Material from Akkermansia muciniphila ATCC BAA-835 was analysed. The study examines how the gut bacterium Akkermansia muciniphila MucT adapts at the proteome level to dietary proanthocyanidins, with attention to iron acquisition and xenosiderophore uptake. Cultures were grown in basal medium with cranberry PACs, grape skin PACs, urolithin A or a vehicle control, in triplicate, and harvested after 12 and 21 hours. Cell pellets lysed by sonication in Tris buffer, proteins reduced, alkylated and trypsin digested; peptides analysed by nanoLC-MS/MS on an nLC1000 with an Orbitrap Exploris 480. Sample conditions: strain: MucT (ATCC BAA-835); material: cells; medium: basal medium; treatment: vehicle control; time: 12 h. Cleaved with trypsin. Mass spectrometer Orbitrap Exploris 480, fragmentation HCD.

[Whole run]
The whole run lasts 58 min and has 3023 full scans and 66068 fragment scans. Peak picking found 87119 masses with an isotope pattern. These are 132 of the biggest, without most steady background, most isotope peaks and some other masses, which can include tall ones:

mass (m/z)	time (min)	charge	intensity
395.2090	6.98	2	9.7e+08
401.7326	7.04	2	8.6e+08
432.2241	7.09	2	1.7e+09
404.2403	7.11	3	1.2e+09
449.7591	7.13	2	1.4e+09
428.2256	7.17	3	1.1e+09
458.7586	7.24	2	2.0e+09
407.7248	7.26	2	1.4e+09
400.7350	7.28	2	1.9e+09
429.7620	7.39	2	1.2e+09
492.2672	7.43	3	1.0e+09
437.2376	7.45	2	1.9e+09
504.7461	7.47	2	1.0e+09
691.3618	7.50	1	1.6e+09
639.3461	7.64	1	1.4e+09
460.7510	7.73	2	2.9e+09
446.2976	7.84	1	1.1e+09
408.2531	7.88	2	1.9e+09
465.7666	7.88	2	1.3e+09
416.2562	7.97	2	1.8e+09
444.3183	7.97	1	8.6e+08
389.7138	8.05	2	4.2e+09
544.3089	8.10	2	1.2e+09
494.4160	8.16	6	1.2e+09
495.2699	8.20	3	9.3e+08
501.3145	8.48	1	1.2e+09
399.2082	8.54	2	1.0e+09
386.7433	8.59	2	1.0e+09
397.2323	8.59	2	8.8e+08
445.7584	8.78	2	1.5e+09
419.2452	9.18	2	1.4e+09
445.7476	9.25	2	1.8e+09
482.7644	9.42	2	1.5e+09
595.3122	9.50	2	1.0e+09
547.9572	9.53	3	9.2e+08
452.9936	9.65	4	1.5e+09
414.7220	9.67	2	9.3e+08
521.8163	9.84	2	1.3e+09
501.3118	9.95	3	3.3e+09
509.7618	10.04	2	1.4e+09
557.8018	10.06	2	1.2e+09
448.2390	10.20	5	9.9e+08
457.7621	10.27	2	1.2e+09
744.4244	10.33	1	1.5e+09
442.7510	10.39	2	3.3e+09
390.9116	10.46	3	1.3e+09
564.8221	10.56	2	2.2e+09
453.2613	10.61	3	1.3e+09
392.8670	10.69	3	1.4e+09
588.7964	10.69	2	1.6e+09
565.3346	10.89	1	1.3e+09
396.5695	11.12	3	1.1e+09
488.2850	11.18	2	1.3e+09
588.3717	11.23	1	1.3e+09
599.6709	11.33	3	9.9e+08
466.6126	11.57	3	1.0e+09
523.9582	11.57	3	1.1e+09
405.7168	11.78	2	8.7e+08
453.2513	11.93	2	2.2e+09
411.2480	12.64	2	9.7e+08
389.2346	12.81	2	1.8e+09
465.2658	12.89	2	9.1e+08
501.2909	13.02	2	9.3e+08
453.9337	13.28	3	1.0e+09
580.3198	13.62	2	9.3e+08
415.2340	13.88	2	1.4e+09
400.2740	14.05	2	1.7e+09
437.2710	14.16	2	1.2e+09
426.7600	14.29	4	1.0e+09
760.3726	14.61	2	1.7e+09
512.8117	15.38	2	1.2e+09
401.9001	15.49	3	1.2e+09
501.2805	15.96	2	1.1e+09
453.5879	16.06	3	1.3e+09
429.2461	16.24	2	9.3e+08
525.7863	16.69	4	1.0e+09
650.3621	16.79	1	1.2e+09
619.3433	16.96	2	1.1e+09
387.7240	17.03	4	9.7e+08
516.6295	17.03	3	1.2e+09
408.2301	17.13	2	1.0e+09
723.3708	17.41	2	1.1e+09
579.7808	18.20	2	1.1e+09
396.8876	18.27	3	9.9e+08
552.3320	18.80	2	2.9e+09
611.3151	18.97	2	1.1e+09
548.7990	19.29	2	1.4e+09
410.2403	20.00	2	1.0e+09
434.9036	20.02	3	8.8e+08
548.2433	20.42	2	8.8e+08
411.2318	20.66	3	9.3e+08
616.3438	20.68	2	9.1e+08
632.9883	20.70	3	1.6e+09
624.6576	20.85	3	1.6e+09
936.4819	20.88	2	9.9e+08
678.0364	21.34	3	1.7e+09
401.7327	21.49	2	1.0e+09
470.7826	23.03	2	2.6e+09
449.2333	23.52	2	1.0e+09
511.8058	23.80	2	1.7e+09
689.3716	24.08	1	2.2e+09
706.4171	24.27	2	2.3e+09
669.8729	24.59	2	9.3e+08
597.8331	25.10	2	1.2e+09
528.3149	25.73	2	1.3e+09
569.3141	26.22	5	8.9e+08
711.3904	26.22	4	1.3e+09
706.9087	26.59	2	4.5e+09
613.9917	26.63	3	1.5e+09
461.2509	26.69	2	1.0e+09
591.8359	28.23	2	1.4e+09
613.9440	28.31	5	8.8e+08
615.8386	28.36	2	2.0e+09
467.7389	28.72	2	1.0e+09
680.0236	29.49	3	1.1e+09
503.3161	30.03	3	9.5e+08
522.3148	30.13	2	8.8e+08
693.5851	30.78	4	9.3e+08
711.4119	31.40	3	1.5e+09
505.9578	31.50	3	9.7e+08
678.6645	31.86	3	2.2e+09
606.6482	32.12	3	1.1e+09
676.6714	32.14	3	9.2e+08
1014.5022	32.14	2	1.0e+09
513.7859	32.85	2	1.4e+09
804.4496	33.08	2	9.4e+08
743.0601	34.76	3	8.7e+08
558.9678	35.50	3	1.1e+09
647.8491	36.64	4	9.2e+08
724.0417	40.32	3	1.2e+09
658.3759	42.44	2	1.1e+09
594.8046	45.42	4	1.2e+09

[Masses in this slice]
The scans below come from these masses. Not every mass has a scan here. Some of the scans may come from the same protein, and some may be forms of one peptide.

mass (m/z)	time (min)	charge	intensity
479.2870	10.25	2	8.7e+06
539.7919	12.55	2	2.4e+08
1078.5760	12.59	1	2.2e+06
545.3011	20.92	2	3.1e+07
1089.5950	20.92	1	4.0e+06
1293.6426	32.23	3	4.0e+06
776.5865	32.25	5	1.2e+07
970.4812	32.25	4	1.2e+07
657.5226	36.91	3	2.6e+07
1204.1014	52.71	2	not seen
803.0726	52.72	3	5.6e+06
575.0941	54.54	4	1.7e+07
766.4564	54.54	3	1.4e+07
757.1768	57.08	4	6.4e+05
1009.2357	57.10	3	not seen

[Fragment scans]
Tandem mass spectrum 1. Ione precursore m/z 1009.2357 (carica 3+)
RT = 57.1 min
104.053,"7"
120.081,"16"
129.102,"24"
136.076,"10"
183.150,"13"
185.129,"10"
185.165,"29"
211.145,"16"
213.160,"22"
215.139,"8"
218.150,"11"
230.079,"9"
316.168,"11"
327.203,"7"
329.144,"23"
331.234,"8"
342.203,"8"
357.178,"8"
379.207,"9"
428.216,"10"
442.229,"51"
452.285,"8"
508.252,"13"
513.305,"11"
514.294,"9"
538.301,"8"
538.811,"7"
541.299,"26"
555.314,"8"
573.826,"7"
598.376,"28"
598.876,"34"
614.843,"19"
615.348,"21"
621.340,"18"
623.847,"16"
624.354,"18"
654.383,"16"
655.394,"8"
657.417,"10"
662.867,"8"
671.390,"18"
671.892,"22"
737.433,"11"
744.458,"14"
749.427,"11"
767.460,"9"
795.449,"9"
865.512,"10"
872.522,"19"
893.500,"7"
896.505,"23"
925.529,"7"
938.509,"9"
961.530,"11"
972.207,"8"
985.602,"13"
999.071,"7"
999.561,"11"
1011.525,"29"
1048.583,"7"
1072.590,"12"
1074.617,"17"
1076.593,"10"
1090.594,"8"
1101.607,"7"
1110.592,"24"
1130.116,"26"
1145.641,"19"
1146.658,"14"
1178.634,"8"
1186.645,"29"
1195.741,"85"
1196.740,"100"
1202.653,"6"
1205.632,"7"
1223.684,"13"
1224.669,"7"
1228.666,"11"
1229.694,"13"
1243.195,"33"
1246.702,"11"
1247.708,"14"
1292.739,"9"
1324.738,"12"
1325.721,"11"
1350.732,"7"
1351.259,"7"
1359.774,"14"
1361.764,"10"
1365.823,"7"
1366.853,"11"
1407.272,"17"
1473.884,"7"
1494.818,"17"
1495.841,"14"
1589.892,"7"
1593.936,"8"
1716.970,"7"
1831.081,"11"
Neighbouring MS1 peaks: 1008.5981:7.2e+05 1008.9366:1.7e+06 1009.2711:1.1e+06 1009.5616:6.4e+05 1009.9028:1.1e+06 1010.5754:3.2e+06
First choice: IVNDVLIDFFKQVGLTLVDFKIEFGR
How sure: 99%
Source protein: Phosphoribosylaminoimidazole-succinocarboxamide synthase (purC, B2UP00)
Ions assigned:
immonium F 120.081
a2 185.165
b2 213.160
b3 327.203
internal VND 329.144
internal LID 342.203
y3 379.207
internal VNDV 428.216
b4 442.229
y4 508.252
a5 513.305
b5 541.299
y5 621.340
b6 654.383
y11++ 662.867
y6 749.427
b7 767.460
b16-NH3++ 893.500
y7 896.505
y16++ 925.529
y24+++ 938.509
y17++ 999.071
b18-NH3++ 999.561
y8 1011.525
y18++ 1072.590
y9 1110.592
y19++ 1130.116
y20++ 1186.645
y10 1223.684
y21++ 1243.195
y22++ 1292.739
y11 1324.738
y24++ 1407.272
y13 1494.818
Probable second peptide in the scan: ALMIFTRQLATLIDAGLPLLQSLNVLAK (3+, m/z 1008.60): b2 185.129, y2 218.150, b3 316.168, y3 331.234, y7 744.458, y8 872.522, b8 961.530, y9 985.602, b9 1074.617, y11 1195.741, b11 1246.702

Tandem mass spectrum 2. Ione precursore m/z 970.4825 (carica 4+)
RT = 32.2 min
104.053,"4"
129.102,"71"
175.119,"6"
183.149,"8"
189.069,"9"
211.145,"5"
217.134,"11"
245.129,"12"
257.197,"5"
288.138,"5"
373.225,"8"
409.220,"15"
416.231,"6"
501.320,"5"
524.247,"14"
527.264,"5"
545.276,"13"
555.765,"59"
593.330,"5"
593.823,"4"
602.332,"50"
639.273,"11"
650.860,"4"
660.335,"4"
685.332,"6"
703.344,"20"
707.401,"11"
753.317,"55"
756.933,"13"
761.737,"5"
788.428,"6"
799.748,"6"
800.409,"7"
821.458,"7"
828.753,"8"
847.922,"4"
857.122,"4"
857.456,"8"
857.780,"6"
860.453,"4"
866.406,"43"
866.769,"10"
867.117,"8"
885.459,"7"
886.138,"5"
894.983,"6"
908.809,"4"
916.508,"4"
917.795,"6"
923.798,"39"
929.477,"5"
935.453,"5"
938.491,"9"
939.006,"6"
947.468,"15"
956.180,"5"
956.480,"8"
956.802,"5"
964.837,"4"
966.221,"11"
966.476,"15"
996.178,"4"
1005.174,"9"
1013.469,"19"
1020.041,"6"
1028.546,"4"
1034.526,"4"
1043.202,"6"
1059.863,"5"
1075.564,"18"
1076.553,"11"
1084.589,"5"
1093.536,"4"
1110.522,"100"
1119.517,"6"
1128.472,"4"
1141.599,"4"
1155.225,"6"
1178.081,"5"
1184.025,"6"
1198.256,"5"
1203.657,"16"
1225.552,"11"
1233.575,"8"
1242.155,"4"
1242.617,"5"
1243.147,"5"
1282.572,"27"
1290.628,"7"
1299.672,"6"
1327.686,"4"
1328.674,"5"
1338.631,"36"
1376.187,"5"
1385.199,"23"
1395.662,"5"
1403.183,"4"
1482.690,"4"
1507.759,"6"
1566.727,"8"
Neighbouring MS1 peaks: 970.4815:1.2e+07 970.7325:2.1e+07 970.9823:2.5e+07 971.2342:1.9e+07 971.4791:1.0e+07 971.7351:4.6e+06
First choice: MGVKEGTPFKKPIVEFSYKDDSLGDPFINDDYAR
How sure: 99%
Source protein: Phosphoribosylaminoimidazole-succinocarboxamide synthase (purC, B2UP00)
Ions assigned:
immonium M 104.053
y1 175.119
internal PI-CO 183.149
b2 189.069
internal PI 211.145
internal PF-CO 217.134
internal PF 245.129
internal KK 257.197
b3 288.138
internal PFK 373.225
y3 409.220
b4 416.231
internal PFKK 501.320
y4 524.247
b5-H2O 527.264
b5 545.276
y9++ 555.765
b11-H2O++ 593.330
b11-NH3++ 593.823
b11++ 602.332
y5 639.273
b12++ 650.860
b7-H2O 685.332
b7 703.344
b13++ 707.401
y6 753.317
b14++ 756.933
b21+++ 799.748
b15++ 821.458
b22+++ 828.753
y7 866.406
b24+++ 885.459
b16++ 894.983
b25+++ 923.798
y24+++ 935.453
b9 947.468
prec-NH3++++ 966.221
prec-NH3++++ isotope 966.476
b27+++ 1005.174
y8 1013.469
b18++ 1020.041
b10 1075.564
y9 1110.522
y19++ 1119.517
b20++ 1141.599
y30+++ 1155.225
y20++ 1184.025
b11 1203.657
y10 1225.552
b22++ 1242.617
y11 1282.572
b24++ 1327.686
y23++ 1338.631
b25-H2O++ 1376.187
b25++ 1385.199
y12 1395.662
y13 1482.690

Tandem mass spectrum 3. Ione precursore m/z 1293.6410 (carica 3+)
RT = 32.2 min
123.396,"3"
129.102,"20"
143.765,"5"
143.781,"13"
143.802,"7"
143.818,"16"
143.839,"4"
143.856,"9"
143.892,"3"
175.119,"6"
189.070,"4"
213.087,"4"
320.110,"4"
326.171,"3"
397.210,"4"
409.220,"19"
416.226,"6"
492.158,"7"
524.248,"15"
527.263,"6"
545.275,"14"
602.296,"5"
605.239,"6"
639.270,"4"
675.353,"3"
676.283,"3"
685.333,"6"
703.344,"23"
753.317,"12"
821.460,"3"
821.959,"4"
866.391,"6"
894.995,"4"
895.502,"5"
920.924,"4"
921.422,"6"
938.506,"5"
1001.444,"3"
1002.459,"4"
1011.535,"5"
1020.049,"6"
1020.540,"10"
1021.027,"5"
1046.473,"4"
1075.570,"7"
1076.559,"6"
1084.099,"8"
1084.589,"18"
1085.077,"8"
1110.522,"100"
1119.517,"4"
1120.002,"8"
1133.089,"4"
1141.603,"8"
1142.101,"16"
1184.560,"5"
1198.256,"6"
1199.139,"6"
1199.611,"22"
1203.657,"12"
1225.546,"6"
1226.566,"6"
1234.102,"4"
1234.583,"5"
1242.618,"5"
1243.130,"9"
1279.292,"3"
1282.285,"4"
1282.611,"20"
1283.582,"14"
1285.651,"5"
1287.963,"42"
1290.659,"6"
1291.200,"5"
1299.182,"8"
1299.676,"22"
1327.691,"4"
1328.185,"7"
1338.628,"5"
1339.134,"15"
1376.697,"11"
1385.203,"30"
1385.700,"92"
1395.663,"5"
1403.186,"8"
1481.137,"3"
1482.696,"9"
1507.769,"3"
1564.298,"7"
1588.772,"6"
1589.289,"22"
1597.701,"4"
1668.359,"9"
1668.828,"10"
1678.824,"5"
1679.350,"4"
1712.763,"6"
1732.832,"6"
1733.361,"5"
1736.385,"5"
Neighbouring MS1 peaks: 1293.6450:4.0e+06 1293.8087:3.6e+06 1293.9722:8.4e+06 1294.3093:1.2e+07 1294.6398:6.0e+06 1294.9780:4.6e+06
Same neutral mass as scan 2, in a different charge state and at about the same time. Recurring here: scan 2's y6, y7, y9, y10, y12, y13, y19++ and y23++.
First choice: MGVKEGTPFKKPIVEFSYKDDSLGDPFINDDYAR
How sure: 99%
Source protein: Phosphoribosylaminoimidazole-succinocarboxamide synthase (purC, B2UP00)
Ions assigned:
y1 175.119
b2 189.070
internal DP 213.087
y3 409.220
b4 416.226
y4 524.248
b5-H2O 527.263
b5 545.275
b6 602.296
y5 639.270
a7 675.353
b7-H2O 685.333
b7 703.344
y6 753.317
b15++ 821.460
b15++ isotope 821.959
y7 866.391
b16++ 894.995
b16++ isotope 895.502
y16++ 920.924
y16++ isotope 921.422
b17++ 938.506
y17++ 1002.459
b18-NH3++ 1011.535
b18++ 1020.049
b10 1075.570
b19++ 1084.099
y9 1110.522
y19++ 1119.517
b20-NH3++ 1133.089
b20++ 1141.603
b20++ isotope 1142.101
b11 1203.657
y10 1225.546
b22-NH3++ 1234.102
b22++ 1242.618
b22++ isotope 1243.130
prec-NH3+++ 1287.963
b23-NH3++ 1290.659
b23++ 1299.182
b23++ isotope 1299.676
b24++ 1327.691
b24++ isotope 1328.185
y23++ 1338.628
y23++ isotope 1339.134
b25-NH3++ 1376.697
b25++ 1385.203
b25++ isotope 1385.700
y12 1395.663
y13 1482.696
y27++ 1588.772
y14 1597.701
y15 1712.763

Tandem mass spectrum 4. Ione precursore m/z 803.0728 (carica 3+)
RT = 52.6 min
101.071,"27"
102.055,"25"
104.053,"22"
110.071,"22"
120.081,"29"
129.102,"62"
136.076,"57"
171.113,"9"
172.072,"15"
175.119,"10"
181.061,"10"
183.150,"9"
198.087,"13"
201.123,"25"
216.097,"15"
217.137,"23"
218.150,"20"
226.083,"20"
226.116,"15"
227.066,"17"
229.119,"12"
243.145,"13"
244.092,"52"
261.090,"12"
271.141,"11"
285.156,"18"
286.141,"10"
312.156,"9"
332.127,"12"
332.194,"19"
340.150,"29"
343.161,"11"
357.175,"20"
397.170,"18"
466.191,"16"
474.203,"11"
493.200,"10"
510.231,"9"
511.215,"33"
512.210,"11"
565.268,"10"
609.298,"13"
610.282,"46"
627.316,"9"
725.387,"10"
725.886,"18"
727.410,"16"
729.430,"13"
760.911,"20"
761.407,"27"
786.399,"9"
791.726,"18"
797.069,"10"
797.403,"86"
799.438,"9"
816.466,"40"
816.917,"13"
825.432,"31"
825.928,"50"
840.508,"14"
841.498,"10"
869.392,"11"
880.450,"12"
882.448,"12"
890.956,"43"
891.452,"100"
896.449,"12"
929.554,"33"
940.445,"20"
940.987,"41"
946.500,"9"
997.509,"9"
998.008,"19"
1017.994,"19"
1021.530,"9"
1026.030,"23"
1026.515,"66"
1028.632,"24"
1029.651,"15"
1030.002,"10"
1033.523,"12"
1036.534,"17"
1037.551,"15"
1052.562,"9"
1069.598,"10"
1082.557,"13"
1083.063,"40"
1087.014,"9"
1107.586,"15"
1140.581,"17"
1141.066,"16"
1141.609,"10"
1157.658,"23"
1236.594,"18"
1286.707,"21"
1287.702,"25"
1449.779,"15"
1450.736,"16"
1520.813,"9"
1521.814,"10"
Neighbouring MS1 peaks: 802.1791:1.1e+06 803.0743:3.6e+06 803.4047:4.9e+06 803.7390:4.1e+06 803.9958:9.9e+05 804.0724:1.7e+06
First choice: QDLGNVMEAYEEVLSRLQNKA
How sure: 99%
Source protein: Phosphoribosylaminoimidazole-succinocarboxamide synthase (purC, B2UP00)
Ions assigned:
a1 101.071
immonium E 102.055
immonium M 104.053
immonium Y 136.076
internal LG 171.113
internal GN 172.072
y2-NH3 201.123
a2 216.097
y2 218.150
b2-H2O 226.083
b2-NH3 227.066
internal DL 229.119
internal NK 243.145
b2 244.092
internal ME 261.090
internal GNV 271.141
internal LGN 285.156
internal DLG 286.141
internal MEA 332.127
y3 332.194
b3-NH3 340.150
b3 357.175
b4-NH3 397.170
internal NVME 474.203
b5-H2O 510.231
b5-NH3 511.215
b6-H2O 609.298
b6-NH3 610.282
b6 627.316
y12++ 725.387
y6 729.430
y13++ 760.911
y13++ isotope 761.407
prec-H2O+++ 797.069
prec-NH3+++ 797.403
y7-NH3 799.438
y7 816.466
y14-NH3++ 816.917
y14++ 825.432
y14++ isotope 825.928
b8-H2O 869.392
y15-NH3++ 882.448
y15++ 890.956
y8 929.554
y17++ 997.509
y17++ isotope 998.008
y18++ 1026.030
y9 1028.632
b18-NH3++ 1030.002
y19++ 1082.557
b19-NH3++ 1087.014
y10 1157.658
y11 1286.707
y11 isotope 1287.702
y12 1449.779
y13 1520.813
y13 isotope 1521.814

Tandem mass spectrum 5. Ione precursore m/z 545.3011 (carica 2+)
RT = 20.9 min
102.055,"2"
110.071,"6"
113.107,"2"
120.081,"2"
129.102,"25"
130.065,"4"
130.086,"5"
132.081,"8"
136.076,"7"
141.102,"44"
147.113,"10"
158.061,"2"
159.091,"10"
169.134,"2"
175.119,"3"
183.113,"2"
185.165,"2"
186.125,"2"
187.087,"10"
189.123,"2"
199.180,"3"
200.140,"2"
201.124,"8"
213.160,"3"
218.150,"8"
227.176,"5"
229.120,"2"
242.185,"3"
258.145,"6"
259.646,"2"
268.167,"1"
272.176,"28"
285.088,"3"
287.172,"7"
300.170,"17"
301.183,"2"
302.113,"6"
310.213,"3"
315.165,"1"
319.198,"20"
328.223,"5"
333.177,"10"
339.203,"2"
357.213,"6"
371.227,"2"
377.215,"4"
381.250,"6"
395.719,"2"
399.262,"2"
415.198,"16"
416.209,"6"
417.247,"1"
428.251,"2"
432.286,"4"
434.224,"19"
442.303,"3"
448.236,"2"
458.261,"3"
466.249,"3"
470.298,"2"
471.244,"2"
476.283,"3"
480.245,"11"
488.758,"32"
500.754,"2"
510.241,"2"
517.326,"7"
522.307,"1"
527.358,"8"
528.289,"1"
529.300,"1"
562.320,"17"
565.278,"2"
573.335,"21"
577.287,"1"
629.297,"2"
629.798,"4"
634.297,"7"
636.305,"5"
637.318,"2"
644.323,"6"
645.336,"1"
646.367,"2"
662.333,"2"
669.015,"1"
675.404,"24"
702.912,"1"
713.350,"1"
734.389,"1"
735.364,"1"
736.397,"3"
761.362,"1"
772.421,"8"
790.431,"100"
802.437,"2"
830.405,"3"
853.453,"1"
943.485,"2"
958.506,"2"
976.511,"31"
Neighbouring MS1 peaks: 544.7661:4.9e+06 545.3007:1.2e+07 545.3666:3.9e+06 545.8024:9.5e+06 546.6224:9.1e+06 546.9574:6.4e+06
First choice: LWDIKTGEK
How sure: 99%
Source protein: Phosphoribosylaminoimidazole-succinocarboxamide synthase (purC, B2UP00)
Ions assigned:
immonium E 102.055
y1-H2O 129.102
y1-NH3 130.086
y1 147.113
immonium W 159.091
internal DI-CO 201.124
internal DI 229.120
internal IK 242.185
y2-H2O 258.145
a2 272.176
internal KTG 287.172
b2 300.170
internal WD 302.113
y3-H2O 315.165
y3 333.177
internal DIK 357.213
y7++ 395.719
b3 415.198
y4 434.224
internal DIKT 458.261
y8-NH3++ 480.245
y8++ 488.758
y5 562.320
y6 675.404
y7-H2O 772.421
y7 790.431
b8 943.485
y8-H2O 958.506
y8 976.511

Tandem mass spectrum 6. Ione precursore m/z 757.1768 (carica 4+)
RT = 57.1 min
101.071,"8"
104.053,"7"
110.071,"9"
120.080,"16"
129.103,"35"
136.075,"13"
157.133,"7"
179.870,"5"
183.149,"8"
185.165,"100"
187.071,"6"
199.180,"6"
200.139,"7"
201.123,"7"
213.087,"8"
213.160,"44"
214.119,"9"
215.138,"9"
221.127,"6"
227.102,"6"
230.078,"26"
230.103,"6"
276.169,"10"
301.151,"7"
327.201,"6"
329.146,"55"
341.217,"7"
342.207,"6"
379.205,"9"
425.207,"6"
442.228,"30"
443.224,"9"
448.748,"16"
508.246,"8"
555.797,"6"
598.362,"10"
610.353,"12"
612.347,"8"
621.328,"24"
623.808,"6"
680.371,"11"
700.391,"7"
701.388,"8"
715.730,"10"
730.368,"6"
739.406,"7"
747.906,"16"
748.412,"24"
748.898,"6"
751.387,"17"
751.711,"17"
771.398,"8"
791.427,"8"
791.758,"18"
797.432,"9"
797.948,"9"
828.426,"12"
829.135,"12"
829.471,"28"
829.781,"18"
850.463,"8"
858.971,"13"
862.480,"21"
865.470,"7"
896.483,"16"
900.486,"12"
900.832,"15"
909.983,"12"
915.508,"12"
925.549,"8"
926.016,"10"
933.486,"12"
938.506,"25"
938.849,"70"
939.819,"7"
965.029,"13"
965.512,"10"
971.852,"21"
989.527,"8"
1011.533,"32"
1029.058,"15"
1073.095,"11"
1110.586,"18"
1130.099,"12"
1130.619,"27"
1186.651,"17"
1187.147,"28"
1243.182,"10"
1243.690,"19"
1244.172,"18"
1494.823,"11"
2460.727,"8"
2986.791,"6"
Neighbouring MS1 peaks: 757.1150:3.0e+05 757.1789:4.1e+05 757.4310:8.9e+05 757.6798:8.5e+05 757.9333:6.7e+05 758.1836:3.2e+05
The same neutral mass as scan 1, in a different charge state and at about the same time. Shared peaks include that scan's y5, y8, y9, y13, y19++, y20++, y21++ and y24+++.
First choice: IVNDVLIDFFKQVGLTLVDFKIEFGR
How sure: 99%
Source protein: Phosphoribosylaminoimidazole-succinocarboxamide synthase (purC, B2UP00)
Ions assigned:
immonium Q 101.071
immonium F 120.080
a2 185.165
b2 213.160
b3 327.201
y3 379.205
b4-NH3 425.207
b4 442.228
y7++ 448.748
y4 508.246
y9++ 555.797
y10++ 612.347
y5 621.328
y13-NH3++ 739.406
y13++ 747.906
y13++ isotope 748.412
y20+++ 791.427
y20+++ isotope 791.758
y14++ 797.432
y21+++ 829.135
y21+++ isotope 829.471
b8-NH3 865.470
y7 896.483
y23+++ 900.486
y24+++ 938.506
y24+++ isotope 938.849
y8 1011.533
y9 1110.586
y19++ 1130.099
b20-NH3++ 1130.619
y20++ 1186.651
y20++ isotope 1187.147
y21++ 1243.182
y21++ isotope 1243.690
y13 1494.823

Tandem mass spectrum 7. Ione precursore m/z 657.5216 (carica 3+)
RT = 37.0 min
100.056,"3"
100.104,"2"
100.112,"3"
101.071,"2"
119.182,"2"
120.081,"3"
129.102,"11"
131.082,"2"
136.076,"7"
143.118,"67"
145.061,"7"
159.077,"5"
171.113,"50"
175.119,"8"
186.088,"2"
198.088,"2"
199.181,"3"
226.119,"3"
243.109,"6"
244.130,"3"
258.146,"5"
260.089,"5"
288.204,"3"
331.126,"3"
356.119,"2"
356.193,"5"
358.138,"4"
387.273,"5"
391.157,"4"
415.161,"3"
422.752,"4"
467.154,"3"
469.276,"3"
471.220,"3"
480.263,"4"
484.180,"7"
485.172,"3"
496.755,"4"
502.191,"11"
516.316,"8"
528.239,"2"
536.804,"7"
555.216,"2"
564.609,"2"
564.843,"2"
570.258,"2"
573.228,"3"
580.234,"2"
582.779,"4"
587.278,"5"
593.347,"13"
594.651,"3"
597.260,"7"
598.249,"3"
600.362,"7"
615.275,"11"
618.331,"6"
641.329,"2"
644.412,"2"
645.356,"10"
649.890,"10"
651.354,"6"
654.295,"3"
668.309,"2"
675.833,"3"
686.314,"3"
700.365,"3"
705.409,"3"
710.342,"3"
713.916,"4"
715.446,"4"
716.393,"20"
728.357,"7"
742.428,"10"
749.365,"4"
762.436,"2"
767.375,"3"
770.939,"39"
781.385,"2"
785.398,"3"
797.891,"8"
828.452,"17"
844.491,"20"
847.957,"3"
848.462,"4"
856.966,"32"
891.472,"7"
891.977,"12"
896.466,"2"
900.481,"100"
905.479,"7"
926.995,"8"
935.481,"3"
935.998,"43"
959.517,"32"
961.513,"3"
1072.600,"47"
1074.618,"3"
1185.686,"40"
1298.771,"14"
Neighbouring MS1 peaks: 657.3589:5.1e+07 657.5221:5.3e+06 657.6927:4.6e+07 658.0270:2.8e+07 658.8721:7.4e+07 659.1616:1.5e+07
First choice: no confident match
Seems to contain ions of: VASGDGGQIIIDKAEEVLR (3+, m/z 657.36): b2 171.113, y1 175.119, b3 258.146, y2 288.204, y3 387.273, y4 516.316, y5 645.356, y6 716.393, y7 844.491, y8 959.517, y9 1072.600, y10 1185.686, y11 1298.771

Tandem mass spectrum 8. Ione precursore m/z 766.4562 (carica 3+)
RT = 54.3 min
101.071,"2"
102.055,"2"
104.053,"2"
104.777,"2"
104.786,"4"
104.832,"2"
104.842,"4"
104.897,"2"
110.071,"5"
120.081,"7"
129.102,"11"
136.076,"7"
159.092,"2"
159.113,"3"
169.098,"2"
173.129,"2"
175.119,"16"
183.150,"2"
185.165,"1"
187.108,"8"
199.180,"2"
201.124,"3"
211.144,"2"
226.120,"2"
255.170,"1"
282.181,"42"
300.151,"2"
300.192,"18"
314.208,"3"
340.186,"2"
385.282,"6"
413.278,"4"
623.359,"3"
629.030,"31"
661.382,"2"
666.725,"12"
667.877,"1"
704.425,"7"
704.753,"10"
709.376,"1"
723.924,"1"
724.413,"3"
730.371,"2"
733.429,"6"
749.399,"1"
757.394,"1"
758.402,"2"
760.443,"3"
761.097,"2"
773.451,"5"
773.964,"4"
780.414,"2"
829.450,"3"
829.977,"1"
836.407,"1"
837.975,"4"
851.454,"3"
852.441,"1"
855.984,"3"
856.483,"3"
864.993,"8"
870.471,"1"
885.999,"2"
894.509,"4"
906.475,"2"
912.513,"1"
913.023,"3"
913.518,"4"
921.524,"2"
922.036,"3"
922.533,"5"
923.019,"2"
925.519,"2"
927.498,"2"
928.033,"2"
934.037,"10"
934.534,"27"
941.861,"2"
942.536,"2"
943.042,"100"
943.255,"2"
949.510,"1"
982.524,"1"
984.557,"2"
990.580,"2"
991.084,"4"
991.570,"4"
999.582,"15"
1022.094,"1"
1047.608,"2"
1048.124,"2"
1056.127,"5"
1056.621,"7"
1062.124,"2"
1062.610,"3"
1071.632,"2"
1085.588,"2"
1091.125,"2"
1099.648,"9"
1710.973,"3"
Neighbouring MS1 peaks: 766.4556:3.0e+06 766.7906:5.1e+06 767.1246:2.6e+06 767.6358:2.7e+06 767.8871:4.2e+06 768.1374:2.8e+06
First choice: VSILPLEVIVRNIAAGSFSRR
How sure: 99%
Source protein: Phosphoribosylaminoimidazole-succinocarboxamide synthase (purC, B2UP00)
Ions assigned:
immonium E 102.055
immonium F 120.081
a2 159.113
b2-H2O 169.098
internal SI-CO 173.129
y1 175.119
internal LP-CO 183.150
b2 187.108
internal SI 201.124
internal LP 211.144
b3-H2O 282.181
b3 300.192
internal SIL 314.208
internal PLE 340.186
a4 385.282
b4 413.278
y18+++ 666.725
y19+++ 704.425
y19+++ isotope 704.753
y6 709.376
y13++ 723.924
y20+++ 733.429
prec-H2O+++ 760.443
y14++ 773.451
y7 780.414
y15-NH3++ 829.450
y15++ 837.975
y8 851.454
y16-NH3++ 885.999
y16++ 894.509
y17-H2O++ 934.037
y17-NH3++ 934.534
y17++ 943.042
y18-H2O++ 990.580
y18-NH3++ 991.084
y18++ 999.582
y19-NH3++ 1047.608
y19++ 1056.127
y19++ isotope 1056.621
b20++ 1062.124
y20-NH3++ 1091.125
y20++ 1099.648

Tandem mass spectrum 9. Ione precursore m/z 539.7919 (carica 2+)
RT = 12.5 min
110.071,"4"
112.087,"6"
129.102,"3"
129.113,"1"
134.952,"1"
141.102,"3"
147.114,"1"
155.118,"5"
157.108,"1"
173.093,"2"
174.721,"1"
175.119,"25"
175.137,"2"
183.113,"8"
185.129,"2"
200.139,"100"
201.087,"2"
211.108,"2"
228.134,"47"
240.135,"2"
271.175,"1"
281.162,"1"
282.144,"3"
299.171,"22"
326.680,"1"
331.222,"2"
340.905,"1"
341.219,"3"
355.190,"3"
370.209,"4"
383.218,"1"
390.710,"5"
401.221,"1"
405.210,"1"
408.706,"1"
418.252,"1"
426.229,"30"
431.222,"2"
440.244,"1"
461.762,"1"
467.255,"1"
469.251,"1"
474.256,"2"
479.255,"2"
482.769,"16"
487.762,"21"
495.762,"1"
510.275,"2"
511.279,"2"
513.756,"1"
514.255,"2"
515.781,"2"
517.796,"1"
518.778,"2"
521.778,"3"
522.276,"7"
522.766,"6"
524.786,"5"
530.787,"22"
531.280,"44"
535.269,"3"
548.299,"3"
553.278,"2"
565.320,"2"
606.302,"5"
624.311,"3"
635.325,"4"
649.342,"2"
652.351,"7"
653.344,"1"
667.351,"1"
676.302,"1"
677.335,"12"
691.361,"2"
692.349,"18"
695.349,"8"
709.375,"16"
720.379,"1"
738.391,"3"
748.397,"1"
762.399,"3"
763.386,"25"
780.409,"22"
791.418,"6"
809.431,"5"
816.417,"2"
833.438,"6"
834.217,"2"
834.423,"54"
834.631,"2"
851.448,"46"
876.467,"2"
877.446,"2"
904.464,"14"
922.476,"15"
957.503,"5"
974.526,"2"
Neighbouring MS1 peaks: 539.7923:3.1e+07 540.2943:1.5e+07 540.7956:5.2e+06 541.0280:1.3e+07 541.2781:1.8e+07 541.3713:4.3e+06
Relative to scan 8, the neutral mass is about 1218.78 Da lighter. Shared peaks include that scan's y1, y6, y7 and y8.
First choice: NIAAGSFSRR
How sure: 99%
Source protein: Phosphoribosylaminoimidazole-succinocarboxamide synthase (purC, B2UP00)
Ions assigned:
immonium R-NH3 112.087
immonium R 129.113
y1-H2O 157.108
y1 175.119
internal IA 185.129
a2 200.139
b2-NH3 211.108
b2 228.134
a3 271.175
b3-H2O 281.162
b3-NH3 282.144
b3 299.171
y5++ 326.680
y2 331.222
y6++ 355.190
b4 370.209
y7++ 390.710
y3 418.252
y8++ 426.229
y9-NH3++ 474.256
y9++ 482.769
prec-H2O++ 530.787
prec-NH3++ 531.280
y4-NH3 548.299
y4 565.320
y5-NH3 635.325
y5 652.351
y6-H2O 691.361
y6-NH3 692.349
y6 709.375
y7-H2O 762.399
y7-NH3 763.386
y7 780.409
y8-H2O 833.438
y8-NH3 834.423
y8 851.448
a9 876.467
b9 904.464

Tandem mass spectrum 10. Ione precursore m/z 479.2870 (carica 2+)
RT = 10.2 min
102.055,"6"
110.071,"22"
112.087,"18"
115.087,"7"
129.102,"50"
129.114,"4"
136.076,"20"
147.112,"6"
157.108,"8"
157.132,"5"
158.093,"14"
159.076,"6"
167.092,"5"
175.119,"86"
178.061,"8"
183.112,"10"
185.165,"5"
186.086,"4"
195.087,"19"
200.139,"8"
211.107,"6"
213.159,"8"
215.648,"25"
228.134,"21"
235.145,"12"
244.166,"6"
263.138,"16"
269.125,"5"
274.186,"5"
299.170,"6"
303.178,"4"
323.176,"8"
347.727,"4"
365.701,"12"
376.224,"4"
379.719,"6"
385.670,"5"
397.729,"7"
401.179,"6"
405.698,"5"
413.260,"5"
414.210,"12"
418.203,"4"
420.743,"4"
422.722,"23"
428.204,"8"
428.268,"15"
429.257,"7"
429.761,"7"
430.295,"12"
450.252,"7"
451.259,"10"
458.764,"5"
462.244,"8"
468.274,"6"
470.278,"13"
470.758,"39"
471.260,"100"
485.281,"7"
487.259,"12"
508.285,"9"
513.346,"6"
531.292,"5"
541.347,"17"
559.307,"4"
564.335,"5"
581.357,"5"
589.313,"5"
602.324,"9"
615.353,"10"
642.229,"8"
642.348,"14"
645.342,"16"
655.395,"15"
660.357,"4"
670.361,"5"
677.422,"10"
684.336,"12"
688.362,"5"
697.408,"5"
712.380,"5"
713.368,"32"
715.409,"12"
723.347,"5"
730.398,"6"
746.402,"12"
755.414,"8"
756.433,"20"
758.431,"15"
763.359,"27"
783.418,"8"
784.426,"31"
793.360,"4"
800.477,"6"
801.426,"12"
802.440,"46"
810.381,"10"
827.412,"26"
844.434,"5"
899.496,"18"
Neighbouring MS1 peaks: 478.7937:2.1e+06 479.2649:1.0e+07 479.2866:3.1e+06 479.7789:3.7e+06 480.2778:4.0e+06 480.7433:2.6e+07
First choice: none found

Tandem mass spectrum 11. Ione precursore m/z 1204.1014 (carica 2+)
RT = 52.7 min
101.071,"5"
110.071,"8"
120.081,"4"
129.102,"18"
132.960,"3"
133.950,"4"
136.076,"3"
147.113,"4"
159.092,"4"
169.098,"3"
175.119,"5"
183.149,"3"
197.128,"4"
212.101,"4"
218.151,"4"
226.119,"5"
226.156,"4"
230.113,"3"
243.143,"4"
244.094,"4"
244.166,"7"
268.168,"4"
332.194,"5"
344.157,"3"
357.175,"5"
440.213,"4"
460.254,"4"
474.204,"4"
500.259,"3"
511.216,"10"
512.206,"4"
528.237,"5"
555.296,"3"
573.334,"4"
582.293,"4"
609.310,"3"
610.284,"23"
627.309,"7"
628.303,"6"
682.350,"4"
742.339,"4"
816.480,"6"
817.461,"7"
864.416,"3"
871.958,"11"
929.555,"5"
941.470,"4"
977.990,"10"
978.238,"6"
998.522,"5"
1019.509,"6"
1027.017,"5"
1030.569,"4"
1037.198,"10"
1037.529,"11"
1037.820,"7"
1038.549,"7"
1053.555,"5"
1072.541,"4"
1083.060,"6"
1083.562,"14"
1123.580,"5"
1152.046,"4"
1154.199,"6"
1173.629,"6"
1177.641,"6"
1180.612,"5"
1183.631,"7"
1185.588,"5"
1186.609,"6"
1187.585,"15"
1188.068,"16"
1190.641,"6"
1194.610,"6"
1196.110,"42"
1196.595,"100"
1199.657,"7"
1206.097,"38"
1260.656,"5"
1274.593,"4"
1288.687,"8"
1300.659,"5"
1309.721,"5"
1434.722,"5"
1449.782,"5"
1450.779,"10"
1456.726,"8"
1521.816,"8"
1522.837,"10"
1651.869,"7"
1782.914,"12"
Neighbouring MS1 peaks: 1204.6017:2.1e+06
The same neutral mass as scan 4, in a different charge state and at about the same time. The peaks in common include scan 4's b2, b3, b6, y2, y3, y7, y8 and y12.
First choice: QDLGNVMEAYEEVLSRLQNKA
How sure: 90%
Source protein: Phosphoribosylaminoimidazole-succinocarboxamide synthase (purC, B2UP00)
Ions assigned:
a1 101.071
immonium Y 136.076
y2 218.151
b2 244.094
y3 332.194
b3 357.175
y4 460.254
b5-NH3 511.216
b5 528.237
y5 573.334
b6-H2O 609.310
b6-NH3 610.284
b6 627.309
y7 816.480
y8 929.555
y12 1449.782

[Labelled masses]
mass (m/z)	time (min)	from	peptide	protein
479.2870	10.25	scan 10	unknown	-
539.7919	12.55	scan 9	NIAAGSFSRR	purC
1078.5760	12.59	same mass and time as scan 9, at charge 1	NIAAGSFSRR	purC
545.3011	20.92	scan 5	LWDIKTGEK	purC
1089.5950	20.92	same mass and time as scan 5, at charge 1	LWDIKTGEK	purC
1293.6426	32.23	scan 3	MGVKEGTPFKKPIVEFSYKDDSLGDPFINDDYAR	purC
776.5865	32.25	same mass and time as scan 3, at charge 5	MGVKEGTPFKKPIVEFSYKDDSLGDPFINDDYAR	purC
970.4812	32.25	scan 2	MGVKEGTPFKKPIVEFSYKDDSLGDPFINDDYAR	purC
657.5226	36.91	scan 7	unknown	-
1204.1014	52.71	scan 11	QDLGNVMEAYEEVLSRLQNKA	purC
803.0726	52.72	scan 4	QDLGNVMEAYEEVLSRLQNKA	purC
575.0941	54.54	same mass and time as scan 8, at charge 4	VSILPLEVIVRNIAAGSFSRR	purC
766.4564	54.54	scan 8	VSILPLEVIVRNIAAGSFSRR	purC
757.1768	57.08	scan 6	IVNDVLIDFFKQVGLTLVDFKIEFGR	purC
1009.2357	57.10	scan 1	IVNDVLIDFFKQVGLTLVDFKIEFGR	purC

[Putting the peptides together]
- Scans 1, 2, 3, 4, 5, 6, 8, 9 and 11: 6 peptides of Phosphoribosylaminoimidazole-succinocarboxamide synthase (purC, B2UP00). These scans cover residues 81-135, 154-179, 200-208 and 216-236 of its 236 residues.